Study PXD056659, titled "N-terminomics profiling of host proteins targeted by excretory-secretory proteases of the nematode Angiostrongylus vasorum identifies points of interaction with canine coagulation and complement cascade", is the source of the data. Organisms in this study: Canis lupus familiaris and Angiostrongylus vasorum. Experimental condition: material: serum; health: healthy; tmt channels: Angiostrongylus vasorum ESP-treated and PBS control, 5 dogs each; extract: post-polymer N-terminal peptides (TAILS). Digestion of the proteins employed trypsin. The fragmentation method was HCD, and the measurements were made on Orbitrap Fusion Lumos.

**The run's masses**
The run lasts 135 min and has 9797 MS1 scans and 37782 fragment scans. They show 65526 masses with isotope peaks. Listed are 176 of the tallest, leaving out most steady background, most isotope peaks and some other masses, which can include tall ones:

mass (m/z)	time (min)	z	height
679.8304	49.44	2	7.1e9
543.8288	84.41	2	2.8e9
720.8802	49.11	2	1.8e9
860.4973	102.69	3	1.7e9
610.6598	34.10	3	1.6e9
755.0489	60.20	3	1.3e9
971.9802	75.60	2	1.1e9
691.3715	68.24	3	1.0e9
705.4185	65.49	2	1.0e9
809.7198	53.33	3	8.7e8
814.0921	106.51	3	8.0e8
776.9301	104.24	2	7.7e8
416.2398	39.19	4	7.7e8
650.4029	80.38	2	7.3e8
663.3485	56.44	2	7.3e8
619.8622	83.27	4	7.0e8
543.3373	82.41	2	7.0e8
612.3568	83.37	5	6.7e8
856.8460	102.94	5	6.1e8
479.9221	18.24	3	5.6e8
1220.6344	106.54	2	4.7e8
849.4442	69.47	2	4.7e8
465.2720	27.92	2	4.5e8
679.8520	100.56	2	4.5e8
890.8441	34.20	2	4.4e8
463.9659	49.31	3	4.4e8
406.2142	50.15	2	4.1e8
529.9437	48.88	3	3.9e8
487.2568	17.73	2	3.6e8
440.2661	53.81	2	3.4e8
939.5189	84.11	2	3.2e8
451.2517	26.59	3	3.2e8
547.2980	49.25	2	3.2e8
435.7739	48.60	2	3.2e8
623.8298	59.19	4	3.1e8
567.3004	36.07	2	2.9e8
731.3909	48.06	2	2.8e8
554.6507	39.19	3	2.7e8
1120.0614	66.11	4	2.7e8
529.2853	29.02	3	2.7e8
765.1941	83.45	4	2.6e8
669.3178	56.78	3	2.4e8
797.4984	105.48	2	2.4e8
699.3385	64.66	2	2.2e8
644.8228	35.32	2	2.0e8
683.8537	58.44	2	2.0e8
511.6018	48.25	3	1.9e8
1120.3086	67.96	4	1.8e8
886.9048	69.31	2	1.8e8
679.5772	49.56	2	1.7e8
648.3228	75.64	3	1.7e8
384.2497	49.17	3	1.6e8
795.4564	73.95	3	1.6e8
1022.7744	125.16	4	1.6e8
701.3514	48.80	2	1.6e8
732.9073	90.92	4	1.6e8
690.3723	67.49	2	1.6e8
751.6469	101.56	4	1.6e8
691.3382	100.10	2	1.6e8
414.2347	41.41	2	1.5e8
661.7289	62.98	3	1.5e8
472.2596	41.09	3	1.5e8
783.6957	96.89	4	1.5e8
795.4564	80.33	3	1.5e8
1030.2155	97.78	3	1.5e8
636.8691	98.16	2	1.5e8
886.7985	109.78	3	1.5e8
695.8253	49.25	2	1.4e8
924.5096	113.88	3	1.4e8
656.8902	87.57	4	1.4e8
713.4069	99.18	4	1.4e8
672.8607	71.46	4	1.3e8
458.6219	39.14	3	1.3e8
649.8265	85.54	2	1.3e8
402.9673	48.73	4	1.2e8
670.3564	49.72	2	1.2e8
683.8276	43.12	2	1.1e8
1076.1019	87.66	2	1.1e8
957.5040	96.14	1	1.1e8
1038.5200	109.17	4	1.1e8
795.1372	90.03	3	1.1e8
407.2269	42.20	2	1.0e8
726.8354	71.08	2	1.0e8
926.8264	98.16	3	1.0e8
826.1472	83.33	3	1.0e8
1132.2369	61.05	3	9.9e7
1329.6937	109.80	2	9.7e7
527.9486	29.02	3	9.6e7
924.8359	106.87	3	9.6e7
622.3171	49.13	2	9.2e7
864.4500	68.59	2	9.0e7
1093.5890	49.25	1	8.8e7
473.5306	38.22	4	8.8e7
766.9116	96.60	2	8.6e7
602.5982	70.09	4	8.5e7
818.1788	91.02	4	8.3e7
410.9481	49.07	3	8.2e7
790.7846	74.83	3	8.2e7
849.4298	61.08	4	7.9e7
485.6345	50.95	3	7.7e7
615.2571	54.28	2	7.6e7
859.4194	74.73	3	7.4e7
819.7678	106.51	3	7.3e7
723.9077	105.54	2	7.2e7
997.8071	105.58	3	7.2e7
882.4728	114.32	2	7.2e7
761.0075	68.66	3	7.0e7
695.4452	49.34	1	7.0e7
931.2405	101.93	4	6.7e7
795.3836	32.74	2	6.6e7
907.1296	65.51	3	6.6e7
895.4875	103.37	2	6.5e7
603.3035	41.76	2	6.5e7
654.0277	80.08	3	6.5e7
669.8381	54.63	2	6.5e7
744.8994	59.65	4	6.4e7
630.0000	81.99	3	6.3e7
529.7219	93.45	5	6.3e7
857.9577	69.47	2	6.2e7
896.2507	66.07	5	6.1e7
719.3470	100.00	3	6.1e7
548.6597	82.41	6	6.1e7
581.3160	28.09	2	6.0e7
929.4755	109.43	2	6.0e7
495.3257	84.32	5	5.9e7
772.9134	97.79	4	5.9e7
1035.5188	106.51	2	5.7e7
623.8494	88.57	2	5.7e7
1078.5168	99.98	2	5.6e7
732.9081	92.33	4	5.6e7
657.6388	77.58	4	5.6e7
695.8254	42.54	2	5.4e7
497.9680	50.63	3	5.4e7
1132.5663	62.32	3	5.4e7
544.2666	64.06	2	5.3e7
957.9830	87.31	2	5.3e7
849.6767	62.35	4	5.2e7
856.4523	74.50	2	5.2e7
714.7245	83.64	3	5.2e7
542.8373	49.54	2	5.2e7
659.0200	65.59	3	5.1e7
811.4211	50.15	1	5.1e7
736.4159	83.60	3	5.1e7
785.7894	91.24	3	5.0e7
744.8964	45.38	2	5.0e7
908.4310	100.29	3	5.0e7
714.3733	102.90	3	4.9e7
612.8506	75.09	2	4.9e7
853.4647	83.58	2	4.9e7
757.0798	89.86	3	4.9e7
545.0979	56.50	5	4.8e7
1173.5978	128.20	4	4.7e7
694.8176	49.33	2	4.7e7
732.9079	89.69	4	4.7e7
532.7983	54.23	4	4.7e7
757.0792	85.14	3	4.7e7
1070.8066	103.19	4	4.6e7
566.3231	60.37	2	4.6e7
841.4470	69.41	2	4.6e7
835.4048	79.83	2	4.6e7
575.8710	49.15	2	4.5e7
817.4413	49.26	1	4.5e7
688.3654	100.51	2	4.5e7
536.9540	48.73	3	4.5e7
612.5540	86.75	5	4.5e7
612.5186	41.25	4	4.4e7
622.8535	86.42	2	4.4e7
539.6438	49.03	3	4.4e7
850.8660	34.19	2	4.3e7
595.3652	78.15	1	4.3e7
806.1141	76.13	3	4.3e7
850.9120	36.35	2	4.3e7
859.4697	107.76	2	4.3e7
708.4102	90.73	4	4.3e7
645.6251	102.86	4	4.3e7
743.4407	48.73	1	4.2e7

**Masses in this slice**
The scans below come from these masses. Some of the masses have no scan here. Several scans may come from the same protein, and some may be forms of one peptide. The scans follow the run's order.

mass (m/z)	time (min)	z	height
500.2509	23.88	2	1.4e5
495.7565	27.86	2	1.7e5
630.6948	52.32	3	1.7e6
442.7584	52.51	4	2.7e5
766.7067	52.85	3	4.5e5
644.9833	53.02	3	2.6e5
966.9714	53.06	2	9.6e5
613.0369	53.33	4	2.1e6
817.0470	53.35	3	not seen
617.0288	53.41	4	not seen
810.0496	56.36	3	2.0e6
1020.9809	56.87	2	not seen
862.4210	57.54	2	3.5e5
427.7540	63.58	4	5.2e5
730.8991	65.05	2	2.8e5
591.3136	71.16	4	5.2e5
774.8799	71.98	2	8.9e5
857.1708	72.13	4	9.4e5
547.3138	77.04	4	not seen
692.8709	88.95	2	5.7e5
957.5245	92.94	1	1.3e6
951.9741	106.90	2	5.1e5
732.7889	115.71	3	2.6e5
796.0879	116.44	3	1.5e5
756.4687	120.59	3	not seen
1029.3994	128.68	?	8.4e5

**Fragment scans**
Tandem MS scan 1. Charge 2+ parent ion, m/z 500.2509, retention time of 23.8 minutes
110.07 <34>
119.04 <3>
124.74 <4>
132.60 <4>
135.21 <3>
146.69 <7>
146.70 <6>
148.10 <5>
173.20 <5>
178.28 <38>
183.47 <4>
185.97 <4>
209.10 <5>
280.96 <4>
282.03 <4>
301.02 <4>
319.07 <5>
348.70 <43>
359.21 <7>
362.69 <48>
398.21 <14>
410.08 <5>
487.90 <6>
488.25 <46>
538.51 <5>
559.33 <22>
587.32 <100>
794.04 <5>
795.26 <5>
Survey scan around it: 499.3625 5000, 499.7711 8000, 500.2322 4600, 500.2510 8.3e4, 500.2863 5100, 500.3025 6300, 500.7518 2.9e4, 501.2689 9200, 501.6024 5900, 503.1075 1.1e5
Labelled peaks: {"b1 +[TMT6plex]-E": 359.21, "b2 +E": 488.25, "b3 +V": 587.32, "b4^2 +H": 362.69, "b5^2 +A": 398.21, "a3": 559.33, "internal-HA": 209.10, "imm. H": 110.07}
Hits: {"[TMT6plex]-EEVHAAD": "favoured"}
Protein: Complement C3 (C3, A0A8C0NYP3, Canis lupus), if the peptide is right

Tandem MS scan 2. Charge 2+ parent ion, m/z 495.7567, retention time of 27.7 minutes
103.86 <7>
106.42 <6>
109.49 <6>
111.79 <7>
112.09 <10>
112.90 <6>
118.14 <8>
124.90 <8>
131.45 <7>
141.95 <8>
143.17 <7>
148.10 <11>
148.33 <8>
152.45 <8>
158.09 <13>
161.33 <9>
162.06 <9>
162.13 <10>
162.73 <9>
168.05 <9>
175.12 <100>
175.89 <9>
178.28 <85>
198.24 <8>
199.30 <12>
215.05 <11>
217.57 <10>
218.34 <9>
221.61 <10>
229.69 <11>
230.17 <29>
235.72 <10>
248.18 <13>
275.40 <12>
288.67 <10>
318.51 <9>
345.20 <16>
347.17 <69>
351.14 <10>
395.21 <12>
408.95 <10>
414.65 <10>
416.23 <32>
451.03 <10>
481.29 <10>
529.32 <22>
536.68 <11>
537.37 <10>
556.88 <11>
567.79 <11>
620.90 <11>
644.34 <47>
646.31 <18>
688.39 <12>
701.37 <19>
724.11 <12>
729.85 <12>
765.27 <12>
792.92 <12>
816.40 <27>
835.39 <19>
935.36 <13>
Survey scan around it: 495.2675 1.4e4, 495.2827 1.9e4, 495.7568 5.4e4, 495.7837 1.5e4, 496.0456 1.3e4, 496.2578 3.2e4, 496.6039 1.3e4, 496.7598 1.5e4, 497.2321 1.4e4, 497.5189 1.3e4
Labelled peaks: {"y1 +R": 175.12, "y3 +GD": 347.17, "y6 +AID": 646.31, "b1 +[TMT6plex]-D": 345.20, "b2 +A": 416.23, "b3 +I": 529.32, "b4 +D": 644.34, "b5 +G": 701.37, "b6 +D": 816.40, "y1-17": 158.09, "imm. R-17": 112.09, "tag ion": 230.17}
Hits: {"[TMT6plex]-DAIDGDR": "probable"}
Protein: Complement C3 (C3, A0A8C0NYP3, Canis lupus)

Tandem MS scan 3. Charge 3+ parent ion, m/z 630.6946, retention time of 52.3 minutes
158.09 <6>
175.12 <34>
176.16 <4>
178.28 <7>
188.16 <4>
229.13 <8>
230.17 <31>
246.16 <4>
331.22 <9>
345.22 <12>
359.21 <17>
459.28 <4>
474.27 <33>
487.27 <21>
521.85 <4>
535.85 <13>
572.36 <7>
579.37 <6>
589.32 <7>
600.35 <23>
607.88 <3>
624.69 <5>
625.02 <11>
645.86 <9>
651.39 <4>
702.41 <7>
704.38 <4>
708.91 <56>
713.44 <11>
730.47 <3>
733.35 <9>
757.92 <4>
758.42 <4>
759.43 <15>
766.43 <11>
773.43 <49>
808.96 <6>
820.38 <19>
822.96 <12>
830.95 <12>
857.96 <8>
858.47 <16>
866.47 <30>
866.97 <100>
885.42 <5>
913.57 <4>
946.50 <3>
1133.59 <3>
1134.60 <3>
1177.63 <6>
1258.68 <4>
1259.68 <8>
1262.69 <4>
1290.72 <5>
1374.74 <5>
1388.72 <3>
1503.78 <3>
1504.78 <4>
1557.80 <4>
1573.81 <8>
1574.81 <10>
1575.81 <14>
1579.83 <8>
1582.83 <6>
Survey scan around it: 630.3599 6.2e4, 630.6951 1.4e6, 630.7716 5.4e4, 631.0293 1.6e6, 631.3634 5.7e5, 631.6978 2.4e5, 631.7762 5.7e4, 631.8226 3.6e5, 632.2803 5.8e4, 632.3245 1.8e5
Labelled peaks: {"y1 +R": 175.12, "y2 +A": 246.16, "y3 +V": 345.22, "y4 +E": 474.27, "y7 +GSD": 733.35, "y8 +S": 820.38, "y9 +K[TMT6plex]": 1177.63, "y9^2": 589.32, "y10 +I": 1290.72, "y10^2": 645.86, "y11^2 +I": 702.41, "y12^2 +Q": 766.43, "b1 +[TMT6plex]-E": 359.21, "b2 +Q": 487.27, "b3 +I": 600.35, "b4 +I": 713.44, "b5^2 +K[TMT6plex]": 535.85, "b6^2 +S": 579.37, "b7^2 +G": 607.88, "b8^2 +S": 651.39, "b9^2 +D": 708.91, "b10^2 +E": 773.43, "b11^2 +V": 822.96, "y1-17": 158.09, "y2-17": 229.13, "y12-17^2": 757.92, "a1": 331.22, "a2": 459.28, "a3": 572.36, "parent-18^3": 624.69, "parent-17^3": 625.02, "tag ion": 230.17, "y12-17^2 iso1": 758.42}
Hits: {"[TMT6plex]-EQIIK[TMT6plex]SGSDEVAR": "secure"}
Protein: Complement C3 (C3, A0A8C0NYP3, Canis lupus)

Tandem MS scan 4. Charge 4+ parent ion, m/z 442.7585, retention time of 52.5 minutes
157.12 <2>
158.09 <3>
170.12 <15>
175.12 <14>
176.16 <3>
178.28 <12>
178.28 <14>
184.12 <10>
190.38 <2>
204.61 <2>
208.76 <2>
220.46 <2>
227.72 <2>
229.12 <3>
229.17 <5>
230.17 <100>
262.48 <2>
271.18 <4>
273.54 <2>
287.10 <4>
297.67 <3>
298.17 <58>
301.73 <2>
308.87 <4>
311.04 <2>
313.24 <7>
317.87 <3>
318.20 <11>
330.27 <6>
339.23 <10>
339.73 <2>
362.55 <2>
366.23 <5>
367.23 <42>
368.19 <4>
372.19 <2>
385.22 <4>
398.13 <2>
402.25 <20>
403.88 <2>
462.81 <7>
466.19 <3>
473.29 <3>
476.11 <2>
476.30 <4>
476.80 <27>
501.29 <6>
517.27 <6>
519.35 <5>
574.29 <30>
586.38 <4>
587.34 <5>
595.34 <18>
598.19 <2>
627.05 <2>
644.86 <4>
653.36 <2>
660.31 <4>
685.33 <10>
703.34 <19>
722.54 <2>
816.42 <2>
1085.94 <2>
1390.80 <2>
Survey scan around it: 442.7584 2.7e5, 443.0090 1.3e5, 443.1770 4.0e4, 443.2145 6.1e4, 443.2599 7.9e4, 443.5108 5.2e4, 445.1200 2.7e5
Labelled peaks: {"y1 +R": 175.12, "y3 +NL": 402.25, "y4 +D": 517.27, "y5 +G": 574.29, "y6 +E": 703.34, "y7 +L": 816.42, "y8^2 +K[TMT6plex]": 587.34, "y9^2 +D": 644.86, "b1 +[TMT6plex]-H": 367.23, "b1^2": 184.12, "b3 +LD": 595.34, "b3^2": 298.17, "b4^2 +K[TMT6plex]": 476.80, "b4^3": 318.20, "y1-17": 158.09, "y2-17": 271.18, "y3-17": 385.22, "y6-18": 685.33, "a1": 339.23, "internal-LD": 229.12, "internal-GDN": 287.10, "internal-DK[TMT6plex]": 473.29, "internal-LDK[TMT6plex]": 586.38, "tag ion": 230.17}
Hits: {"[TMT6plex]-HLDK[TMT6plex]LEGDNLR": "secure"}
Protein: Complement C3 (C3, A0A8C0NYP3, Canis lupus)

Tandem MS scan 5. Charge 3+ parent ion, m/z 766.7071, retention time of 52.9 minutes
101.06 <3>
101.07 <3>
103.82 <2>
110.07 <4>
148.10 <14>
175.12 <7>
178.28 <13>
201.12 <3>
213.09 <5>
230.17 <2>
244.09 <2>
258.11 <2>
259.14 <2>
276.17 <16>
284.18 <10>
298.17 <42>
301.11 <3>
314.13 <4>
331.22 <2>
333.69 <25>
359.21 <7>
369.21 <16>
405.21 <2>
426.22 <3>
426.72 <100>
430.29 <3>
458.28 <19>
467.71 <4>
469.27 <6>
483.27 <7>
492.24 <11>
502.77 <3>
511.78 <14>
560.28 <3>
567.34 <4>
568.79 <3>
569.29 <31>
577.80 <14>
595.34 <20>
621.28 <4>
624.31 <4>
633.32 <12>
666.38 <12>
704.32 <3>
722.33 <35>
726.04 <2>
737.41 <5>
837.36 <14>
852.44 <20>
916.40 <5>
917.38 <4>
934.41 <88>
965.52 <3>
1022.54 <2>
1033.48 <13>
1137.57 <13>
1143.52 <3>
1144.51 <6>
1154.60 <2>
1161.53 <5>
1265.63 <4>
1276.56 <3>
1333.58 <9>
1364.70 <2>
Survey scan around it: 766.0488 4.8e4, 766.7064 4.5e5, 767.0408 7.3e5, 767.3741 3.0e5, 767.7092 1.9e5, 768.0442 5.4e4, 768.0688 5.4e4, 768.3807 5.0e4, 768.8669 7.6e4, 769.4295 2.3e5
Labelled peaks: {"y1 +R": 175.12, "y2 +T": 276.17, "y3 +E": 405.21, "y4 +S": 492.24, "y5 +E": 621.28, "y6 +T": 722.33, "y7 +D": 837.36, "y8 +P": 934.41, "y8^2": 467.71, "y9 +V": 1033.48, "y10 +Q": 1161.53, "y11 +D": 1276.56, "y12 +G": 1333.58, "b1 +[TMT6plex]-E": 359.21, "b2 +V": 458.28, "b3 +H": 595.34, "b3^2": 298.17, "b4 +A": 666.38, "b4^2": 333.69, "b5 +A": 737.41, "b5^2": 369.21, "b6 +D": 852.44, "b6^2": 426.72, "b7 +L": 965.52, "b7^2": 483.27, "b8 +G": 1022.54, "b8^2": 511.78, "b9 +D": 1137.57, "b9^2": 569.29, "b10 +Q": 1265.63, "b10^2": 633.32, "b11 +V": 1364.70, "y2-17": 259.14, "y6-18": 704.32, "y8-18": 916.40, "y8-17": 917.38, "y10-18": 1143.52, "y10-17": 1144.51, "b8-18^2": 502.77, "b9-18^2": 560.28, "b10-18^2": 624.31, "a1": 331.22, "a2": 430.29, "a3": 567.34, "internal-PD": 213.09, "internal-DQ": 244.09, "internal-AAD": 258.11, "internal-GDQ": 301.11, "internal-PDT": 314.13, "imm. Q": 101.07, "imm. H": 110.07, "tag ion": 230.17}
Hits: {"[TMT6plex]-EVHAADLGDQVPDTESETR": "secure"}
Protein: Complement C3 (C3, A0A8C0NYP3, Canis lupus)

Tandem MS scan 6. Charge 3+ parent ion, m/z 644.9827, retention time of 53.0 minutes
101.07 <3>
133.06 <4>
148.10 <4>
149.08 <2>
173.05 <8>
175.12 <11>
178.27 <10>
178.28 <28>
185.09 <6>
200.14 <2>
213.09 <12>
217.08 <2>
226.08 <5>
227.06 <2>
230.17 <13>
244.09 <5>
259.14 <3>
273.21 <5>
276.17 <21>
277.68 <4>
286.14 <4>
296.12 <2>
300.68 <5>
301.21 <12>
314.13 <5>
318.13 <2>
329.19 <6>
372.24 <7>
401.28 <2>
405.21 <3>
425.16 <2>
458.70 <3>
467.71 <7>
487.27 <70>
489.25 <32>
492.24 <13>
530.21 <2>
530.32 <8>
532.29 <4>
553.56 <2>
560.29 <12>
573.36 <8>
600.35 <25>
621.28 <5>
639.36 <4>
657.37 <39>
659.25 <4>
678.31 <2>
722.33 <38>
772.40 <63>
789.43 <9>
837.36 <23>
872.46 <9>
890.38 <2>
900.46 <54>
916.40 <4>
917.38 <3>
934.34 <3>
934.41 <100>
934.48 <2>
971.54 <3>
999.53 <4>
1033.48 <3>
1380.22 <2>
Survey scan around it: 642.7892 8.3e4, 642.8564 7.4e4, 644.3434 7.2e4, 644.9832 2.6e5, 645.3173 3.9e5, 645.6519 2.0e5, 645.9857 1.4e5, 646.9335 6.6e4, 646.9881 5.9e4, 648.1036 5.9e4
Relative to scan 5, the neutral mass is about 365.17 Da lighter. The peaks in common include that scan's y3, y4, y5, y6, y7, y8, y8^2 and y9. Moved by the same mass: scan 5's b4 to 301.21 (b1 here), b5 to 372.24 (b2 here), b6 to 487.27 (b3 here), b7 to 600.35 (b4 here), b8 to 657.37 (b5 here).
Labelled peaks: {"y1 +R": 175.12, "y2 +T": 276.17, "y3 +E": 405.21, "y4 +S": 492.24, "y5 +E": 621.28, "y6 +T": 722.33, "y7 +D": 837.36, "y8 +P": 934.41, "y8^2": 467.71, "y9 +V": 1033.48, "b1 +[TMT6plex]-A": 301.21, "b2 +A": 372.24, "b3 +D": 487.27, "b4 +L": 600.35, "b5 +G": 657.37, "b6 +D": 772.40, "b7 +Q": 900.46, "b8 +V": 999.53, "y2-17": 259.14, "y8-18": 916.40, "y8-17": 917.38, "y8-18^2": 458.70, "b5-18": 639.36, "a1": 273.21, "a7": 872.46, "a8": 971.54, "internal-GD": 173.05, "internal-PD-28": 185.09, "internal-PD": 213.09, "internal-DT": 217.08, "internal-DQ": 244.09, "internal-DLG": 286.14, "internal-PDT-18": 296.12, "internal-PDT": 314.13, "internal-TES": 318.13, "internal-PDTES": 530.21, "internal-PDTESE": 659.25, "imm. Q": 101.07, "tag ion": 230.17}
Hits: {"[TMT6plex]-AADLGDQVPDTESETR": "secure"}
Protein: Complement C3 (C3, A0A8C0NYP3, Canis lupus)

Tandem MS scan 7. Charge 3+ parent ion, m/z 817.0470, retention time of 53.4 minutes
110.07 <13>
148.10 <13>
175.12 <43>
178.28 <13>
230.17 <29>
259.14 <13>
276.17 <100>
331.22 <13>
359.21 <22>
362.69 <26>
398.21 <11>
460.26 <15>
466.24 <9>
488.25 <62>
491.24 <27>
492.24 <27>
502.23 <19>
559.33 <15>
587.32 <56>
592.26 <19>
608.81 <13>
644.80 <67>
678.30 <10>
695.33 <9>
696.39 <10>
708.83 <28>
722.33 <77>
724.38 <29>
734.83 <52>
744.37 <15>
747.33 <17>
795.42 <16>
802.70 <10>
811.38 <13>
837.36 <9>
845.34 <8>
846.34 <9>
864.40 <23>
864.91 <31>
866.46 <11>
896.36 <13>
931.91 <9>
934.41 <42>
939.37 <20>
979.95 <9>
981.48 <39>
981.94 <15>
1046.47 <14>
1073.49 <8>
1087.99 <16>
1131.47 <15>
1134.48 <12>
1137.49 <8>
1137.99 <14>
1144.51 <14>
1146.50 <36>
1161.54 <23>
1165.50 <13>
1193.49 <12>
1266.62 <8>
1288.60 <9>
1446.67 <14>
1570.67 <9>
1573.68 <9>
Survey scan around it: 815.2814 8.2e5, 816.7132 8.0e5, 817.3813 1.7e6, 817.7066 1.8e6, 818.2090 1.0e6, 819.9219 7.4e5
Against scan 5, this peptide measures about 151.02 Da heavier. The peaks in common include that scan's b1, y1, y2, y4, y6, y7, y8 and y10. Shifted by that mass, divided by the ion's charge: that scan's b6^2 to 502.23 (b7^2 here), b9 to 1288.60 (b10 here), b9^2 to 644.80 (b10^2 here), b10^2 to 708.83 (b11^2 here).
Labelled peaks: {"y1 +R": 175.12, "y2 +T": 276.17, "y4 +SE": 492.24, "y6 +TE": 722.33, "y7 +D": 837.36, "y8 +P": 934.41, "y10 +QV": 1161.54, "y13 +LGD": 1446.67, "y17^2": 931.91, "b1 +[TMT6plex]-E": 359.21, "b2 +E": 488.25, "b3 +V": 587.32, "b4 +H": 724.38, "b4^2": 362.69, "b5 +A": 795.42, "b5^2": 398.21, "b6 +A": 866.46, "b7^2 +D[Cation:Na]": 502.23, "b10 +LGD": 1288.60, "b10^2": 644.80, "b11^2 +Q": 708.83, "b14^2 +VPD": 864.40, "y2-17": 259.14, "y10-17": 1144.51, "a1": 331.22, "a2": 460.26, "a3": 559.33, "a4": 696.39, "parent-17^3": 811.38, "imm. H": 110.07, "tag ion": 230.17, "b14^2 iso1": 864.91}
Hits: {"[TMT6plex]-EEVHAADLGDQVPDTESETR and a sodium ion in place of a proton (+21.982 Da), position not fixed by the fragments": "probable"}
Protein: Complement C3 (C3, A0A8C0NYP3, Canis lupus)

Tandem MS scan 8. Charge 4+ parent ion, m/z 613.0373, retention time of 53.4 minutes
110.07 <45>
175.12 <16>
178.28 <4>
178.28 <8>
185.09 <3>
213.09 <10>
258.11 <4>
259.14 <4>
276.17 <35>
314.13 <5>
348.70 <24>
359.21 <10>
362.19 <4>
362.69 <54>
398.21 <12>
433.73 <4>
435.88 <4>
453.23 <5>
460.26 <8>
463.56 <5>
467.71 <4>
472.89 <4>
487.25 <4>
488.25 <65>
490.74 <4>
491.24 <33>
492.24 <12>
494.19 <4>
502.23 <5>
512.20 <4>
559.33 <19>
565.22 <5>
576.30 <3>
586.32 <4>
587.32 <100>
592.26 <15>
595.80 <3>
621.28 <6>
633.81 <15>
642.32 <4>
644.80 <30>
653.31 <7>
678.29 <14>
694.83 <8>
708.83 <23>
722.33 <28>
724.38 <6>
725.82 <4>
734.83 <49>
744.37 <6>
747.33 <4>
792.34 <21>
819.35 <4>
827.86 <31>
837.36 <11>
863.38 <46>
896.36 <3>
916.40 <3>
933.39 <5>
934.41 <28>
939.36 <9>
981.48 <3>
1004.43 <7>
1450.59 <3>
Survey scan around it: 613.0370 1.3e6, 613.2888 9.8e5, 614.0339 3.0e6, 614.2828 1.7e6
Same neutral mass as scan 7, at another charge and at about the same time. A modification may sit on another residue here, which would move the fragments between the two sites. The peaks in common include that scan's b10^2, b11^2, y1, y2, y4, y6, y7 and y8.
Labelled peaks: {"y1 +R": 175.12, "y2 +T": 276.17, "y4 +SE": 492.24, "y5 +E": 621.28, "y6 +T": 722.33, "y7 +D": 837.36, "y8 +P": 934.41, "y8^2": 467.71, "y12^2": 678.29, "y13^2 +L": 734.83, "y14^2 +D": 792.34, "y15^2 +A": 827.86, "y16^2 +A": 863.38, "b1 +[TMT6plex]-E": 359.21, "b2 +E": 488.25, "b3 +V": 587.32, "b4 +H": 724.38, "b4^2": 362.69, "b5^2 +A": 398.21, "b6^2 +A": 433.73, "b7 +D": 981.48, "b7^2": 491.24, "b9^2 +LG": 576.30, "b10^2 +D[Cation:Na]": 644.80, "b11^2 +Q": 708.83, "y2-17": 259.14, "y7-18": 819.35, "y8-18": 916.40, "y13-18^2": 725.82, "a2": 460.26, "a3": 559.33, "internal-PD-28": 185.09, "internal-PD": 213.09, "internal-AAD": 258.11, "internal-PDT": 314.13, "imm. H": 110.07}
Hits: {"[TMT6plex]-EEVHAADLGDQVPDTESETR plus a sodium ion in place of a proton (+21.982 Da), site not determined": "probable"}
Protein: Complement C3 (C3, A0A8C0NYP3, Canis lupus)

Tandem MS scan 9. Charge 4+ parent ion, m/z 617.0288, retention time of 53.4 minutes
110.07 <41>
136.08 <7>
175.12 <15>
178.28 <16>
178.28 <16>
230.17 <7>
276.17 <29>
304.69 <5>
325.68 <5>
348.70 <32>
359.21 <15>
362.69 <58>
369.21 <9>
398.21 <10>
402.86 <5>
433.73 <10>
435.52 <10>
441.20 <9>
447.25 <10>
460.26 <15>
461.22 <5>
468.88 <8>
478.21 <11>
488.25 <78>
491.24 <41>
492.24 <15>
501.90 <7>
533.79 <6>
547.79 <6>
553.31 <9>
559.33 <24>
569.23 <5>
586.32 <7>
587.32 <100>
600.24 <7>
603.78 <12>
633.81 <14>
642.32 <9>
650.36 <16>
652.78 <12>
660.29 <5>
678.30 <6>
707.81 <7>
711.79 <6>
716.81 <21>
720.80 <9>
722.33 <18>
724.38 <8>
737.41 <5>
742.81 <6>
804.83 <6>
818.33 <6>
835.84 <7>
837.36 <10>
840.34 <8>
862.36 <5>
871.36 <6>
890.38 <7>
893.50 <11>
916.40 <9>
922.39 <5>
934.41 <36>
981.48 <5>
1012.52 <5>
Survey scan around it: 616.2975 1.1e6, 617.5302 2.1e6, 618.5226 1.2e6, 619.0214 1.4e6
Relative to scan 8, this peptide measures about 15.97 Da heavier. Shared peaks include that scan's b7, b7^2, y1, y2, y4, y6, y7 and y8. Shifted by that mass, divided by the ion's charge: scan 8's b10^2 to 652.78, b11^2 to 716.81, y13^2 to 742.81, y15^2 to 835.84, y16^2 to 871.36.
Labelled peaks: {"y1 +R": 175.12, "y2 +T": 276.17, "y4 +SE": 492.24, "y6 +TE": 722.33, "y7 +D": 837.36, "y8 +P": 934.41, "y13^2": 742.81, "y15^2 +AD": 835.84, "y16^2 +A": 871.36, "b1 +[TMT6plex]-E": 359.21, "b2 +E": 488.25, "b3 +V": 587.32, "b4 +H": 724.38, "b4^2": 362.69, "b5^2 +A": 398.21, "b6^2 +A": 433.73, "b7 +D": 981.48, "b7^2": 491.24, "b8^2 +L": 547.79, "b10^2 +GD[Cation:Ca]": 652.78, "b11^2 +Q": 716.81, "y8-18": 916.40, "y16-18^2": 862.36, "b11-18^2": 707.81, "a2": 460.26, "a3": 559.33, "imm. H": 110.07, "tag ion": 230.17}
Hits: {"[TMT6plex]-EEVHAADLGDQVPDTESETR plus a calcium ion in place of two protons (+37.947 Da), site not determined": "probable"}
Protein: Complement C3 (C3, A0A8C0NYP3, Canis lupus)

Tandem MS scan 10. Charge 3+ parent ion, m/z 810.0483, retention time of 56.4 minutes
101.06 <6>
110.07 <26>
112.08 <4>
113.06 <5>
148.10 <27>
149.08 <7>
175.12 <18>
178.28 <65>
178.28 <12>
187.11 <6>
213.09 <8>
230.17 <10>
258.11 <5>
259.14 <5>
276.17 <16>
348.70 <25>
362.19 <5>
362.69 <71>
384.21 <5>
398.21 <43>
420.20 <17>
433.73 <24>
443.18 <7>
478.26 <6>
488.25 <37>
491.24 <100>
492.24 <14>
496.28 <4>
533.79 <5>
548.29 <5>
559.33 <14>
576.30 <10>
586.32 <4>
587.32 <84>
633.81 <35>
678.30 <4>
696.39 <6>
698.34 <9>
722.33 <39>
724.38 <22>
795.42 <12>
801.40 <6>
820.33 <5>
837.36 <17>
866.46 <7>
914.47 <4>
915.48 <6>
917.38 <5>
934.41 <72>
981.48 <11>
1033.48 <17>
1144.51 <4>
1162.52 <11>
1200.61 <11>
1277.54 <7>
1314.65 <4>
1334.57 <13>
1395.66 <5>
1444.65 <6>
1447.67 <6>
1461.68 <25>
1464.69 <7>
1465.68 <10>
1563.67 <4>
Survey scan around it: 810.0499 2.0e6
Compared with scan 7, the neutral mass is about 21.00 Da lighter. Shared peaks include that scan's b5^2, b6, y1, y2, y4, y6, y7 and y8. Moved by the same mass, divided by the ion's charge: that scan's b11^2 to 698.34.
Labelled peaks: {"y1 +R": 175.12, "y2 +T": 276.17, "y4 +SE": 492.24, "y6 +TE": 722.33, "y7 +D": 837.36, "y8 +P": 934.41, "y9 +V": 1033.48, "y10 +Q[Deamidated]": 1162.52, "y11 +D": 1277.54, "y12 +G": 1334.57, "b2 +[TMT6plex]-EE": 488.25, "b3 +V": 587.32, "b4 +H": 724.38, "b4^2": 362.69, "b5 +A": 795.42, "b5^2": 398.21, "b6 +A": 866.46, "b6^2": 433.73, "b7 +D": 981.48, "b7^2": 491.24, "b9^2 +LG": 576.30, "b10^2 +D": 633.81, "b11 +Q[Deamidated]": 1395.66, "b11^2": 698.34, "y2-17": 259.14, "y7-17": 820.33, "y8-17": 917.38, "y10-18": 1144.51, "a3": 559.33, "a4": 696.39, "internal-PD": 213.09, "internal-AAD": 258.11, "internal-PDTE": 443.18, "imm. H": 110.07, "tag ion": 230.17}
Hits: {"[TMT6plex]-EEVHAADLGDQ[Deamidated]VPDTESETR": "secure"}
Protein: Complement C3 (C3, A0A8C0NYP3, Canis lupus)

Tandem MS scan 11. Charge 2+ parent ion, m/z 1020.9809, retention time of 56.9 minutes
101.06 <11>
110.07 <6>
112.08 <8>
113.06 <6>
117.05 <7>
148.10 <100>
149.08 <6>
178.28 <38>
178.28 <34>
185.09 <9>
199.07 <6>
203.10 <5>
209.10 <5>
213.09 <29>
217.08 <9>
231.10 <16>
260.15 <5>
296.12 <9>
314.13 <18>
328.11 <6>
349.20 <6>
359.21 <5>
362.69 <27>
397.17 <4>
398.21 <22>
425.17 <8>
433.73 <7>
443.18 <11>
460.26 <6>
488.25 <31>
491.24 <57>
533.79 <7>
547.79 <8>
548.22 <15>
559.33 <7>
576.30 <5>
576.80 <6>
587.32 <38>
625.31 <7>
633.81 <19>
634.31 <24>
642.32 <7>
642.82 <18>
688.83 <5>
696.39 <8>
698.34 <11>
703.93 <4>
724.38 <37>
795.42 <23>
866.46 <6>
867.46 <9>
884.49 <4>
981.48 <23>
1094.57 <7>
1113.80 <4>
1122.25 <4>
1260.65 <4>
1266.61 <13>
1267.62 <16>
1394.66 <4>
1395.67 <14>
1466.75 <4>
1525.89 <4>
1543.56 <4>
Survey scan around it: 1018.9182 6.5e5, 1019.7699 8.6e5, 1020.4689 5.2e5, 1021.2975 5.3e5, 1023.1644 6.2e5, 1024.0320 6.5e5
Compared with scan 10, this peptide measures about 387.18 Da lighter. The peaks in common include scan 10's b2, b3, b4, b5, b6, b7, b9^2 and b10^2.
Labelled peaks: {"y5": 548.22, "b1 +[TMT6plex]-E": 359.21, "b2 +E": 488.25, "b3 +V": 587.32, "b4 +H": 724.38, "b5 +A": 795.42, "b6 +A": 866.46, "b7 +D": 981.48, "b8 +L": 1094.57, "b8^2": 547.79, "b9^2 +G": 576.30, "b10 +D": 1266.61, "b10^2": 633.81, "b11 +Q": 1394.66, "y2-18": 217.08, "b11-18^2": 688.83, "a2": 460.26, "a3": 559.33, "a4": 696.39, "internal-PDT-18": 296.12, "internal-PDT": 314.13, "internal-PDTE": 443.18, "imm. H": 110.07, "b9^2 iso1": 576.80, "b10^2 iso1": 634.31, "b10 iso1": 1267.62}
Hits: {"[TMT6plex]-EEVHAADLGDQVPDTES": "secure"}
Protein: Complement C3 (C3, A0A8C0NYP3, Canis lupus)

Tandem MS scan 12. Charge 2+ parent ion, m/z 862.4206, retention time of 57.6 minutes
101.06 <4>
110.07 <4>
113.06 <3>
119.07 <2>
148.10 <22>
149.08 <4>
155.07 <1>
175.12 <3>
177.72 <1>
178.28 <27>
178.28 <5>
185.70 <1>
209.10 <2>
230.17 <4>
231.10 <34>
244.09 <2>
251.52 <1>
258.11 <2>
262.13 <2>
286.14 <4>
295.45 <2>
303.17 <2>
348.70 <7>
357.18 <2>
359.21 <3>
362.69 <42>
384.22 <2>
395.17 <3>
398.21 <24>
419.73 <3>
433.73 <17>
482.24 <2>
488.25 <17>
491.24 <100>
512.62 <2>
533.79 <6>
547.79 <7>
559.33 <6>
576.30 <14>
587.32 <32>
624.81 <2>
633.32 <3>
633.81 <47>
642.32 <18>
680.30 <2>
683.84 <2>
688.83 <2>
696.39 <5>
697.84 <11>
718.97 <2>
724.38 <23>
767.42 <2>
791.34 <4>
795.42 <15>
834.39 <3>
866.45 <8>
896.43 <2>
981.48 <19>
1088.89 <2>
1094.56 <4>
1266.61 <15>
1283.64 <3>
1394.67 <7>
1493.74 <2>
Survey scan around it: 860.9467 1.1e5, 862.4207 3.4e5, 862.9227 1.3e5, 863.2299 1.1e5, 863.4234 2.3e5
Compared with scan 11, the neutral mass is about 317.12 Da lighter. The peaks in common include scan 11's b6, b7, b8, b8^2, b9^2, b10, b10^2 and b11. Shifted by that mass: that scan's y5 to 231.10 (y2 here).
Labelled peaks: {"y2 +PD": 231.10, "b1 +[TMT6plex]-E": 359.21, "b2 +E": 488.25, "b3 +V": 587.32, "b4 +H": 724.38, "b5 +A": 795.42, "b6 +A": 866.45, "b7 +D": 981.48, "b7^2": 491.24, "b8 +L": 1094.56, "b8^2": 547.79, "b9^2 +G": 576.30, "b10 +D": 1266.61, "b10^2": 633.81, "b11 +Q": 1394.67, "b11^2": 697.84, "b12 +V": 1493.74, "b7-18^2": 482.24, "b10-18^2": 624.81, "b11-18^2": 688.83, "a3": 559.33, "a4": 696.39, "a5": 767.42, "internal-HA": 209.10, "internal-DQ": 244.09, "internal-AAD": 258.11, "internal-DLG": 286.14, "internal-ADLG": 357.18, "internal-HAAD": 395.17, "imm. H": 110.07, "tag ion": 230.17}
Hits: {"[TMT6plex]-EEVHAADLGDQVPD": "secure"}
Protein: Complement C3 (C3, A0A8C0NYP3, Canis lupus)

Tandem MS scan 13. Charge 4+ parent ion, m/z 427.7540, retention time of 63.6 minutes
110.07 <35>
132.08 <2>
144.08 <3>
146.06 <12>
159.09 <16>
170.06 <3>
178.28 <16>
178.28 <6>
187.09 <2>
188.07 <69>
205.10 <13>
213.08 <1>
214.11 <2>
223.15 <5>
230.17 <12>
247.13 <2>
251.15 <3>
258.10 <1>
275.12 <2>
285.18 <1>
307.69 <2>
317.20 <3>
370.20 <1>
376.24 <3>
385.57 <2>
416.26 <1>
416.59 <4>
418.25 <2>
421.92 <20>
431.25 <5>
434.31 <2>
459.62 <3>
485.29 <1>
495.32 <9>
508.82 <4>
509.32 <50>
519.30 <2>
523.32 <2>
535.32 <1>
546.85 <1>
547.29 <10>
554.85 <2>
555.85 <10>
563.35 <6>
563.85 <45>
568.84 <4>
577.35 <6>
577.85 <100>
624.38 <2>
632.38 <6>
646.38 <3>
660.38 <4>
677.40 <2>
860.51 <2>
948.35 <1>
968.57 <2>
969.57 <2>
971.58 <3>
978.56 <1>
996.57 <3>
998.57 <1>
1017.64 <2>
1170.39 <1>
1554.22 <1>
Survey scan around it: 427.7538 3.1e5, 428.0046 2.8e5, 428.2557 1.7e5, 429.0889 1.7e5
Labelled peaks: {"y1 +W": 205.10, "b1 +[TMT6plex]-S": 317.20, "b2 +T": 418.25, "b3 +E": 547.29, "b4 +I": 660.38, "b5 +K[TMT6plex]": 1017.64, "b5^2": 509.32, "b6^2 +H": 577.85, "b6^3": 385.57, "b7^2 +H": 646.38, "b7^3": 431.25, "y1-18": 187.09, "b6-18^2": 568.84, "a3": 519.30, "a4": 632.38, "internal-HI-28": 223.15, "internal-HH-28": 247.13, "internal-HI": 251.15, "internal-HH": 275.12, "internal-K[TMT6plex]H": 495.32, "imm. H": 110.07, "imm. W": 159.09, "tag ion": 230.17}
Hits: {"[TMT6plex]-STEIK[TMT6plex]HHIVW": "secure"}
Protein: Complement C3 (C3, A0A8C0NYP3, Canis lupus)

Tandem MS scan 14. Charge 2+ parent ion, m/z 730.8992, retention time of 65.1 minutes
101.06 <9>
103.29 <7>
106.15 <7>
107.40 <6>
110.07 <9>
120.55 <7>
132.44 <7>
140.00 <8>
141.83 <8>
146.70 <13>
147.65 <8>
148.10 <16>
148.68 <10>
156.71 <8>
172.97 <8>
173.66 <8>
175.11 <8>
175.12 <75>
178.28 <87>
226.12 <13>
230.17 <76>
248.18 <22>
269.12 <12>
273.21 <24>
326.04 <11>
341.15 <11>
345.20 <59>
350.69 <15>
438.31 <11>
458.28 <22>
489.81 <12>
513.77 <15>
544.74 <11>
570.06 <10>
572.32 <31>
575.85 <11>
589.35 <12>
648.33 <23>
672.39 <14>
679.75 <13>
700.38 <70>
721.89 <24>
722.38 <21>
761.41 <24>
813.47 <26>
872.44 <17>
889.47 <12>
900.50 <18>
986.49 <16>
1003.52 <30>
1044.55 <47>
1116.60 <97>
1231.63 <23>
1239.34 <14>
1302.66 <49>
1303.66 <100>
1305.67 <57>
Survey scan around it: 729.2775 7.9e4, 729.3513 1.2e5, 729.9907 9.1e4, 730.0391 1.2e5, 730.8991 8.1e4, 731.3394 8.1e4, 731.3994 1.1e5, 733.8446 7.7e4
Labelled peaks: {"y1 +R": 175.12, "y6": 648.33, "y7 +L": 761.41, "y8 +Q": 889.47, "y9 +N": 1003.52, "y10 +L": 1116.60, "b1 +[TMT6plex]-D": 345.20, "b2 +L": 458.28, "b3 +N": 572.32, "b4 +Q": 700.38, "b5 +L": 813.47, "b6 +S": 900.50, "b8 +SG": 1044.55, "y8-17": 872.44, "y9-17": 986.49, "a4": 672.39, "parent-18^2": 721.89, "parent-17^2": 722.38, "tag ion": 230.17}
Hits: {"[TMT6plex]-DLNQLSSGIER": "secure"}
Protein: Complement C3 (C3, A0A8C0NYP3, Canis lupus)

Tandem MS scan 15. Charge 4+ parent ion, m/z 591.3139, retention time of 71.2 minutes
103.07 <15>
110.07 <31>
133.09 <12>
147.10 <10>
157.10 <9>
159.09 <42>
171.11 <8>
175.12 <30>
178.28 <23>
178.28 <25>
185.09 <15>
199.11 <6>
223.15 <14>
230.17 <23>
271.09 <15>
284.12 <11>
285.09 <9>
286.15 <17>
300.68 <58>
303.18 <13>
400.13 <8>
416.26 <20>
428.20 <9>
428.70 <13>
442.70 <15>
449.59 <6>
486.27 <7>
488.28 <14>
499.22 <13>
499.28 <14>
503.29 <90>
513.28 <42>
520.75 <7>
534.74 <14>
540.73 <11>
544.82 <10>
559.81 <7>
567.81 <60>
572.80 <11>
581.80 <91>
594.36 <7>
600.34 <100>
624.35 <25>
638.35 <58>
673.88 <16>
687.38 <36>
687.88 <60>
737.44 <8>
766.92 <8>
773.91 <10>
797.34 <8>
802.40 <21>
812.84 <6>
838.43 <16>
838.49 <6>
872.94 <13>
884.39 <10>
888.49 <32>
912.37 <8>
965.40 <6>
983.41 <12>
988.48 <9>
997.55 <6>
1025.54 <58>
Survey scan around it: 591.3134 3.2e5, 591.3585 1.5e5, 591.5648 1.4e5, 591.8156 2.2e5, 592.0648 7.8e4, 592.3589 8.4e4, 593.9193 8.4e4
Labelled peaks: {"y1 +R": 175.12, "y2 +Q": 303.18, "y3 +L": 416.26, "y4 +S": 503.29, "y5 +P": 600.34, "y5^2": 300.68, "y6 +S": 687.38, "y7 +D": 802.40, "y8 +W": 988.48, "b5": 888.49, "b6 +H": 1025.54, "b6^2": 513.28, "b7^2 +H": 581.80, "b8^2 +I": 638.35, "b9^2 +V": 687.88, "b11^2 +WD": 838.43, "y2-17": 286.15, "y4-17": 486.27, "b7-18^2": 572.80, "b12-18^2": 872.94, "a6": 997.55, "internal-SP-28": 157.10, "internal-SP": 185.09, "imm. H": 110.07, "imm. W": 159.09, "tag ion": 230.17}
Hits: {"[TMT6plex]-STEIK[Succinyl]HHIVWDSPSLQR": "probable"}
Protein: Complement C3 (C3, A0A8C0NYP3, Canis lupus)

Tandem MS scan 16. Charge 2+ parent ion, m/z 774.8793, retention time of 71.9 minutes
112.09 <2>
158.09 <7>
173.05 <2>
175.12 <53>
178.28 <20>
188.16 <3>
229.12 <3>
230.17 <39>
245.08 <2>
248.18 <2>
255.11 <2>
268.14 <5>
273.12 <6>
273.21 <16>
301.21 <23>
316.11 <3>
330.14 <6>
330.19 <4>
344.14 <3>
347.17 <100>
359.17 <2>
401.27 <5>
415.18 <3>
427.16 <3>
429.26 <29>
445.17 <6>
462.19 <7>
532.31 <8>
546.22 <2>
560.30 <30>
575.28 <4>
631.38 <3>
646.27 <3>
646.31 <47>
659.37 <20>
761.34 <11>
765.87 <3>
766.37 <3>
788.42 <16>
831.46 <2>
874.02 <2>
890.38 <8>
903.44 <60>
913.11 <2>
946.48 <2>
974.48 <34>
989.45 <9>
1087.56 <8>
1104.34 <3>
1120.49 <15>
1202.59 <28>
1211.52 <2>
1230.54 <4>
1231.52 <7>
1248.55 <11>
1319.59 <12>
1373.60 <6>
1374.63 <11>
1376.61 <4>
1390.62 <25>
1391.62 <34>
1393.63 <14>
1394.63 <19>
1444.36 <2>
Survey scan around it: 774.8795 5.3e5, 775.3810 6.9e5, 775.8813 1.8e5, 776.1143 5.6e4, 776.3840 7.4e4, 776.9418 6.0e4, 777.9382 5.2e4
Compared with scan 2, the neutral mass is about 558.25 Da heavier. The peaks in common include that scan's y1, y3 and y6. Shifted by that mass: scan 2's b1 to 903.44 (b6 here), b2 to 974.48 (b7 here), b3 to 1087.56 (b8 here), b4 to 1202.59 (b9 here), b6 to 1374.63 (b11 here).
Labelled peaks: {"y1 +R": 175.12, "y3 +GD": 347.17, "y4 +D": 462.19, "y5 +I": 575.28, "y6 +A": 646.31, "y7 +D": 761.34, "y8 +E": 890.38, "y9 +V": 989.45, "y10 +M": 1120.49, "y11 +Q": 1248.55, "b1 +[TMT6plex]-A": 301.21, "b2 +Q": 429.26, "b3 +M": 560.30, "b4 +V": 659.37, "b5 +E": 788.42, "b6 +D": 903.44, "b7 +A": 974.48, "b8 +I": 1087.56, "b9 +D": 1202.59, "b11 +GD": 1374.63, "y1-17": 158.09, "y2-17": 273.12, "y3-17": 330.14, "y4-17": 445.17, "y11-18": 1230.54, "y11-17": 1231.52, "a1": 273.21, "a2": 401.27, "a3": 532.31, "a4": 631.38, "a7": 946.48, "parent-18^2": 765.87, "parent-17^2": 766.37, "internal-DG": 173.05, "internal-VE": 229.12, "internal-ED": 245.08, "internal-EDA": 316.11, "internal-VED": 344.14, "internal-QMV": 359.17, "internal-VEDA": 415.18, "imm. R-17": 112.09, "tag ion": 230.17}
Hits: {"[TMT6plex]-AQMVEDAIDGDR": "secure"}
Protein: Complement C3 (C3, A0A8C0NYP3, Canis lupus)

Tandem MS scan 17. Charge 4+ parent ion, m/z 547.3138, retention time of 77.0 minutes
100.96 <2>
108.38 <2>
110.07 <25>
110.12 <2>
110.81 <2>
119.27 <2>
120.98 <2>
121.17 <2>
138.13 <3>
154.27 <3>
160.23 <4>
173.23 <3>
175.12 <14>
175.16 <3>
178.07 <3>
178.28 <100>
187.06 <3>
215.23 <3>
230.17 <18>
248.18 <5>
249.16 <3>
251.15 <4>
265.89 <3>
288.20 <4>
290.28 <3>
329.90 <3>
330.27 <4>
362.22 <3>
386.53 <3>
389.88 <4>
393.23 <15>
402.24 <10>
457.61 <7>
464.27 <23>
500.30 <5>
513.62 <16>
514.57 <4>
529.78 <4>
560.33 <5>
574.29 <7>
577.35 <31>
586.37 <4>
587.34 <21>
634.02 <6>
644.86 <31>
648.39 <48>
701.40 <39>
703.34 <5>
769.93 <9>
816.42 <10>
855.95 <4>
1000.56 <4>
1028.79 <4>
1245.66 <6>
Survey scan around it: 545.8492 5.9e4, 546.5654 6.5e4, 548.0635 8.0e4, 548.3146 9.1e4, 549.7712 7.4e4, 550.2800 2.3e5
Relative to scan 4, this peptide measures about 418.22 Da heavier. Recurring here: scan 4's y1, y3, y5, y6, y7, y8^2 and y9^2. Shifted by that mass, divided by the ion's charge: that scan's b4^3 to 457.61 (b8^3 here).
Labelled peaks: {"y1 +R": 175.12, "y2 +L": 288.20, "y3 +N": 402.24, "y5 +GD": 574.29, "y6 +E": 703.34, "y7 +L": 816.42, "y8^2 +K[TMT6plex]": 587.34, "y9^2 +D": 644.86, "y10^2 +L": 701.40, "y11^2 +H": 769.93, "y11^3": 513.62, "b1 +[TMT6plex]-Y": 393.23, "b2 +A": 464.27, "b3 +L": 577.35, "b4 +A": 648.39, "b8^3": 457.61, "internal-HL": 251.15, "internal-LDK[TMT6plex]": 586.37, "imm. H": 110.07, "tag ion": 230.17}
Hits: {"[TMT6plex]-YALAHLDK[TMT6plex]LEGDNLR": "secure"}
Protein: Complement C3 (C3, A0A8C0NYP3, Canis lupus)

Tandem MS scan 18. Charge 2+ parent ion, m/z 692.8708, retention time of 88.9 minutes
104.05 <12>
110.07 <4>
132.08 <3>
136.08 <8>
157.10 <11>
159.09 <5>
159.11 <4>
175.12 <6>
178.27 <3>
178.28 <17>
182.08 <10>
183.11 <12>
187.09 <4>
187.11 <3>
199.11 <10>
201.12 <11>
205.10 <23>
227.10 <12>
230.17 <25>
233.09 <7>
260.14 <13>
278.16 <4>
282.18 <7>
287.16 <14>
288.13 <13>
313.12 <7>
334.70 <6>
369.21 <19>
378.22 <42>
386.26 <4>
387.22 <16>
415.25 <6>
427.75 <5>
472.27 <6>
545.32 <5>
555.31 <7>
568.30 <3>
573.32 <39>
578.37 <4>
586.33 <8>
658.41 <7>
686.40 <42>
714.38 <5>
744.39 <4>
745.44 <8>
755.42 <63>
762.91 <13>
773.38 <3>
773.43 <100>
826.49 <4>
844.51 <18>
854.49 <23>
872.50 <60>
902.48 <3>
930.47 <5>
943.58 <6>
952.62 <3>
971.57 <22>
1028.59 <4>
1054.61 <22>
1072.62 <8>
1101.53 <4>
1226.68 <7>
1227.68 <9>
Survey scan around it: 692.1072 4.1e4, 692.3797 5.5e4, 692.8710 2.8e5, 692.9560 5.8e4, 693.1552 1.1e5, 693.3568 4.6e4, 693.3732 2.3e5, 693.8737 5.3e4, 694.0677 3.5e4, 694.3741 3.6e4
Labelled peaks: {"y1 +Y": 182.08, "y2 +M": 313.12, "b2 +[TMT6plex]-GQ": 415.25, "b3 +G": 472.27, "b4 +T": 573.32, "b5 +L": 686.40, "b6 +S": 773.43, "b7 +V": 872.50, "b8 +V": 971.57, "b9 +T": 1072.62, "b4-18": 555.31, "b6-18": 755.42, "b7-18": 854.49, "b9-18": 1054.61, "a4": 545.32, "a5": 658.41, "a6": 745.44, "a7": 844.51, "internal-SV-28": 159.11, "internal-LS-18": 183.11, "internal-SV": 187.11, "internal-LS": 201.12, "internal-TM-28": 205.10, "internal-TM": 233.09, "internal-SVVT": 387.22, "imm. M": 104.05, "imm. Y": 136.08, "tag ion": 230.17}
Hits: {"[TMT6plex]-GQGTLSVVTMY": "secure"}
Protein: Complement C3 (C3, A0A8C0NYP3, Canis lupus)

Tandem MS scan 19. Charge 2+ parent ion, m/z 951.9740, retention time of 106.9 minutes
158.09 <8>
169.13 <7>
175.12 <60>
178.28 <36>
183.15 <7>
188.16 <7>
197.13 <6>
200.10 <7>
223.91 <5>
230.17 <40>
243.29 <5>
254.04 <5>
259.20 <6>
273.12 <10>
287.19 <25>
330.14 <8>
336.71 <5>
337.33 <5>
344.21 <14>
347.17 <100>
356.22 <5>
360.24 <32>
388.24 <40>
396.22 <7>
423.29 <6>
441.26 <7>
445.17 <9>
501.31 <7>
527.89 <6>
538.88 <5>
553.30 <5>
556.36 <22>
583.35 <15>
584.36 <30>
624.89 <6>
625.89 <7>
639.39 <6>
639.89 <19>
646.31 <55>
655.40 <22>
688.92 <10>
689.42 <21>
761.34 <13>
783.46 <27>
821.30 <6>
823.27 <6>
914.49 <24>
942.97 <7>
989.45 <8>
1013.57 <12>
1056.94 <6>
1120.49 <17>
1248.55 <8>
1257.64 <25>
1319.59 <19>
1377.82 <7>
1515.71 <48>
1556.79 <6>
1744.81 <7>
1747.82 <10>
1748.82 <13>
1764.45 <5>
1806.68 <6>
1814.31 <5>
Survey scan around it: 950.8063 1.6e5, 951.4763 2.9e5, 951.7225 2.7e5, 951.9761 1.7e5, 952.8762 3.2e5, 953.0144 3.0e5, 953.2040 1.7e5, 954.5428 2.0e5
Relative to scan 16, this peptide measures about 354.19 Da heavier. Shared peaks include scan 16's y1, y3, y6, y7, y9, y10 and y11. Moved by the same mass: scan 16's b1 to 655.40 (b5 here), b2 to 783.46 (b6 here), b3 to 914.49 (b7 here), b4 to 1013.57 (b8 here), b6 to 1257.64 (b10 here).
Labelled peaks: {"y1 +R": 175.12, "y3 +GD": 347.17, "y6 +AID": 646.31, "y7 +D": 761.34, "y9 +VE": 989.45, "y10 +M": 1120.49, "y11 +Q": 1248.55, "y12 +A": 1319.59, "y14 +PV": 1515.71, "b1 +[TMT6plex]-G": 287.19, "b2 +T": 388.24, "b4 +PV": 584.36, "b5 +A": 655.40, "b6 +Q": 783.46, "b7 +M": 914.49, "b8 +V": 1013.57, "b10 +ED": 1257.64, "b13 +AID": 1556.79, "y1-17": 158.09, "y2-17": 273.12, "y3-17": 330.14, "y4-17": 445.17, "a1": 259.20, "a2": 360.24, "a4": 556.36, "parent-18^2": 942.97, "internal-PV-28": 169.13, "internal-PV": 197.13, "internal-AQ": 200.10, "internal-PVAQ": 396.22, "tag ion": 230.17}
Hits: {"[TMT6plex]-GTPVAQMVEDAIDGDR": "secure"}
Protein: Complement C3 (C3, A0A8C0NYP3, Canis lupus)

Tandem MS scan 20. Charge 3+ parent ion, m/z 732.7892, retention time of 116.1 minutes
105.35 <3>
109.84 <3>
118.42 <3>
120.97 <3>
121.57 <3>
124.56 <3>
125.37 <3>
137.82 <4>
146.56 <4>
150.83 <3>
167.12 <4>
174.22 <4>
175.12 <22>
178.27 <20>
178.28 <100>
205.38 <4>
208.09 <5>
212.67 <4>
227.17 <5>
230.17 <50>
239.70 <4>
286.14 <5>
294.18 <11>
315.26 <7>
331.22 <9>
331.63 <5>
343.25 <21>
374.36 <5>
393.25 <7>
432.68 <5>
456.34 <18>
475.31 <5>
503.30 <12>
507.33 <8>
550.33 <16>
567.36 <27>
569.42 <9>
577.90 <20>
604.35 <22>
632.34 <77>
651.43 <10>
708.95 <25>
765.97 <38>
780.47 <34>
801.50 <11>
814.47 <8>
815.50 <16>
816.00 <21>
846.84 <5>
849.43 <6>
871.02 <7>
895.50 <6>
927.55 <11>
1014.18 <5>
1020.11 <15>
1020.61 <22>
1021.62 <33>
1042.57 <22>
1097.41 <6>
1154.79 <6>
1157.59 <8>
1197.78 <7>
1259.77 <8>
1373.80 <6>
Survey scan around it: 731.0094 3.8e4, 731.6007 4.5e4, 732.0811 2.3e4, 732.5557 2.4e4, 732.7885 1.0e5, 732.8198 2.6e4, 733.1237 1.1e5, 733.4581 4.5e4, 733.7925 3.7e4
Labelled peaks: {"y1 +R": 175.12, "y5": 567.36, "y7 +NV": 780.47, "y8 +D": 895.50, "y9 +F": 1042.57, "y10 +D": 1157.59, "y12^2 +LK[TMT6plex]": 814.47, "y13^2 +L": 871.02, "y14^2 +L": 927.55, "b1 +[TMT6plex]-L": 343.25, "b2 +L": 456.34, "b3 +L": 569.42, "b6 +LK[TMT6plex]D": 1154.79, "b6^2": 577.90, "b7^2 +F": 651.43, "b8^2 +D": 708.95, "b9^2 +N": 765.97, "b10^2 +V": 815.50, "y5-17": 550.33, "a1": 315.26, "internal-VPP": 294.18, "internal-VPPV": 393.25, "tag ion": 230.17, "b10^2 iso1": 816.00}
Hits: {"[TMT6plex]-LLLLK[TMT6plex]DFDNVPPVVR": "secure"}
Protein: Complement C3 (C3, A0A8C0NYP3, Canis lupus)

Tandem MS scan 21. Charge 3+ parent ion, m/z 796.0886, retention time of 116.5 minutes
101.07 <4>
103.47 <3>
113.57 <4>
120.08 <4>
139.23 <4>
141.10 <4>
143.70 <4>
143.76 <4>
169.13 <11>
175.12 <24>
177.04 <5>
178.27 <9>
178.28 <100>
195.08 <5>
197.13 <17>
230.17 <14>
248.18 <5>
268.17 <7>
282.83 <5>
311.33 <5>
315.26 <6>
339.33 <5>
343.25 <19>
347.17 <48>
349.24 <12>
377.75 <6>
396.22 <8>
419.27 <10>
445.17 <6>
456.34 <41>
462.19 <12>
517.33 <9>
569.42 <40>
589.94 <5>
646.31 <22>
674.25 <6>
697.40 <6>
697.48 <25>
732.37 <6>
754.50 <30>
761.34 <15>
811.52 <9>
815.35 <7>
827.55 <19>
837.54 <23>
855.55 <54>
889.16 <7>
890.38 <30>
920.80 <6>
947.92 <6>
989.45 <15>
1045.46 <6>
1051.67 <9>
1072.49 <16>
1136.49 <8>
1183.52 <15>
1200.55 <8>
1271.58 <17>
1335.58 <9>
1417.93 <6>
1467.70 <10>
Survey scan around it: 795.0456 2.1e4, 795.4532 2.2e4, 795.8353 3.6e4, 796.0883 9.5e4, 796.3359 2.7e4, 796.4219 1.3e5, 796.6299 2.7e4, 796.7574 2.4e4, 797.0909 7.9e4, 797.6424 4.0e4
Compared with scan 19, this peptide measures about 483.31 Da heavier. Recurring here: that scan's y1, y3, y6, y7 and y9.
Labelled peaks: {"y1 +R": 175.12, "y3 +GD": 347.17, "y4 +D": 462.19, "y6 +AI": 646.31, "y7 +D": 761.34, "y8 +E": 890.38, "y9 +V": 989.45, "y10 +M[Oxidation]": 1136.49, "y12 +AQ": 1335.58, "b1 +[TMT6plex]-I": 343.25, "b2 +L": 456.34, "b3 +L": 569.42, "b4 +Q": 697.48, "b5 +G": 754.50, "b6 +T": 855.55, "b8 +PV": 1051.67, "y4-17": 445.17, "y10-64": 1072.49, "y11-64": 1200.55, "y12-64": 1271.58, "y14-64": 1467.70, "b6-18": 837.54, "a1": 315.26, "a6": 827.55, "internal-PV-28": 169.13, "internal-PV": 197.13, "internal-PVA": 268.17, "internal-PVAQ": 396.22, "imm. Q": 101.07, "tag ion": 230.17}
Hits: {"[TMT6plex]-ILLQGTPVAQM[Oxidation]VEDAIDGDR": "secure"}
Protein: Complement C3 (C3, A0A8C0NYP3, Canis lupus)

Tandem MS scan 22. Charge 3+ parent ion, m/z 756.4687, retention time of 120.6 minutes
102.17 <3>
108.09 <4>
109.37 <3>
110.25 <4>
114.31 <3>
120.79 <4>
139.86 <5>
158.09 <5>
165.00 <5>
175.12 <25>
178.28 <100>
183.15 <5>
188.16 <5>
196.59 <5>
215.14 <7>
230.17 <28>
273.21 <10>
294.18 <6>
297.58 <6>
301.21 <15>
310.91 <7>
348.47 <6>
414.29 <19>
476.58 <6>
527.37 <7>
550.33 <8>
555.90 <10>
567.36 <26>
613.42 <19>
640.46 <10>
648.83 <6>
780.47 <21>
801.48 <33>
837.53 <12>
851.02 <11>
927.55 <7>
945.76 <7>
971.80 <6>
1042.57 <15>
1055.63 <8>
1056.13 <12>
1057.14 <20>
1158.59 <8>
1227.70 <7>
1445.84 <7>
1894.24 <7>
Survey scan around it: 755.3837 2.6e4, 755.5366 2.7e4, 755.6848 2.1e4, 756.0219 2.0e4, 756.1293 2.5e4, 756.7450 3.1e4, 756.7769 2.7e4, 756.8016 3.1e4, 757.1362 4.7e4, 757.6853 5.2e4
Compared with scan 20, the neutral mass is about 71.04 Da heavier. Recurring here: that scan's y1, y5, y7, y9 and y14^2. Shifted by that mass, divided by the ion's charge: scan 20's b1 to 414.29 (b2 here), b2 to 527.37 (b3 here), b3 to 640.46 (b4 here), b6^2 to 613.42 (b7^2 here), b9^2 to 801.48 (b10^2 here).
Labelled peaks: {"y1 +R": 175.12, "y5": 567.36, "y7 +NV": 780.47, "y9 +FD": 1042.57, "y14^2": 927.55, "b1 +[TMT6plex]-A": 301.21, "b2 +L": 414.29, "b3 +L": 527.37, "b4 +L": 640.46, "b6^2 +LK[TMT6plex]": 555.90, "b7^2 +D": 613.42, "b10^2 +FDN": 801.48, "b11^2 +V": 851.02, "y1-17": 158.09, "y5-17": 550.33, "a1": 273.21, "internal-VPP": 294.18, "tag ion": 230.17}
Hits: {"[TMT6plex]-ALLLLK[TMT6plex]DFDNVPPVVR": "secure"}
Protein: Complement C3 (C3, A0A8C0NYP3, Canis lupus)

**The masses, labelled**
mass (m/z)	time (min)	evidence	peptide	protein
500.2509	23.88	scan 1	[TMT6plex]-EEVHAAD (uncertain)	Complement C3 (A0A8C0NYP3), if the peptide is right
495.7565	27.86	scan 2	[TMT6plex]-DAIDGDR	Complement C3 (A0A8C0NYP3)
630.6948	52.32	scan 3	[TMT6plex]-EQIIK[TMT6plex]SGSDEVAR	Complement C3 (A0A8C0NYP3)
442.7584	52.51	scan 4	[TMT6plex]-HLDK[TMT6plex]LEGDNLR	Complement C3 (A0A8C0NYP3)
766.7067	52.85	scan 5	[TMT6plex]-EVHAADLGDQVPDTESETR	Complement C3 (A0A8C0NYP3)
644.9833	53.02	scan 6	[TMT6plex]-AADLGDQVPDTESETR	Complement C3 (A0A8C0NYP3)
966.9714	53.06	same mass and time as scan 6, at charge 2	[TMT6plex]-AADLGDQVPDTESETR	Complement C3 (A0A8C0NYP3)
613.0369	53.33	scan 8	[TMT6plex]-EEVHAADLGDQVPDTESETR, carrying a sodium ion in place of a proton (+21.982 Da) at an undetermined site	Complement C3 (A0A8C0NYP3)
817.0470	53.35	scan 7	[TMT6plex]-EEVHAADLGDQVPDTESETR, carrying a sodium ion in place of a proton (+21.982 Da) at an undetermined site	Complement C3 (A0A8C0NYP3)
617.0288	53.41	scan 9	[TMT6plex]-EEVHAADLGDQVPDTESETR and a calcium ion in place of two protons (+37.947 Da), position not fixed by the fragments	Complement C3 (A0A8C0NYP3)
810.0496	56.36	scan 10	[TMT6plex]-EEVHAADLGDQ[Deamidated]VPDTESETR	Complement C3 (A0A8C0NYP3)
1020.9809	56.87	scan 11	[TMT6plex]-EEVHAADLGDQVPDTES	Complement C3 (A0A8C0NYP3)
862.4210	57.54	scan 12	[TMT6plex]-EEVHAADLGDQVPD	Complement C3 (A0A8C0NYP3)
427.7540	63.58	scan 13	[TMT6plex]-STEIK[TMT6plex]HHIVW	Complement C3 (A0A8C0NYP3)
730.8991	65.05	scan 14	[TMT6plex]-DLNQLSSGIER	Complement C3 (A0A8C0NYP3)
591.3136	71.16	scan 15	[TMT6plex]-STEIK[Succinyl]HHIVWDSPSLQR	Complement C3 (A0A8C0NYP3)
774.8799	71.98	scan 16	[TMT6plex]-AQMVEDAIDGDR	Complement C3 (A0A8C0NYP3)
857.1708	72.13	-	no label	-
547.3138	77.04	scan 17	[TMT6plex]-YALAHLDK[TMT6plex]LEGDNLR	Complement C3 (A0A8C0NYP3)
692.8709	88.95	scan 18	[TMT6plex]-GQGTLSVVTMY	Complement C3 (A0A8C0NYP3)
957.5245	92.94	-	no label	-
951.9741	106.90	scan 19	[TMT6plex]-GTPVAQMVEDAIDGDR	Complement C3 (A0A8C0NYP3)
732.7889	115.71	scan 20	[TMT6plex]-LLLLK[TMT6plex]DFDNVPPVVR	Complement C3 (A0A8C0NYP3)
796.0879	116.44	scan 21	[TMT6plex]-ILLQGTPVAQM[Oxidation]VEDAIDGDR	Complement C3 (A0A8C0NYP3)
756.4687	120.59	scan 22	[TMT6plex]-ALLLLK[TMT6plex]DFDNVPPVVR	Complement C3 (A0A8C0NYP3)
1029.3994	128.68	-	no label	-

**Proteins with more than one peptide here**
- Scans 2, 3, 4, 5, 6, 7, 8, 9, 10, 11, 12, 13, 14, 15, 16, 17, 18, 19, 20, 21 and 22: 18 peptides of Complement C3 (C3, A0A8C0NYP3, Canis lupus). These scans cover residues 1010-1049, 1244-1258, 1289-1304, 1354-1370, 1388-1398, 1467-1477 and 1616-1628 of its 1713 residues. Scan 1 may belong here too.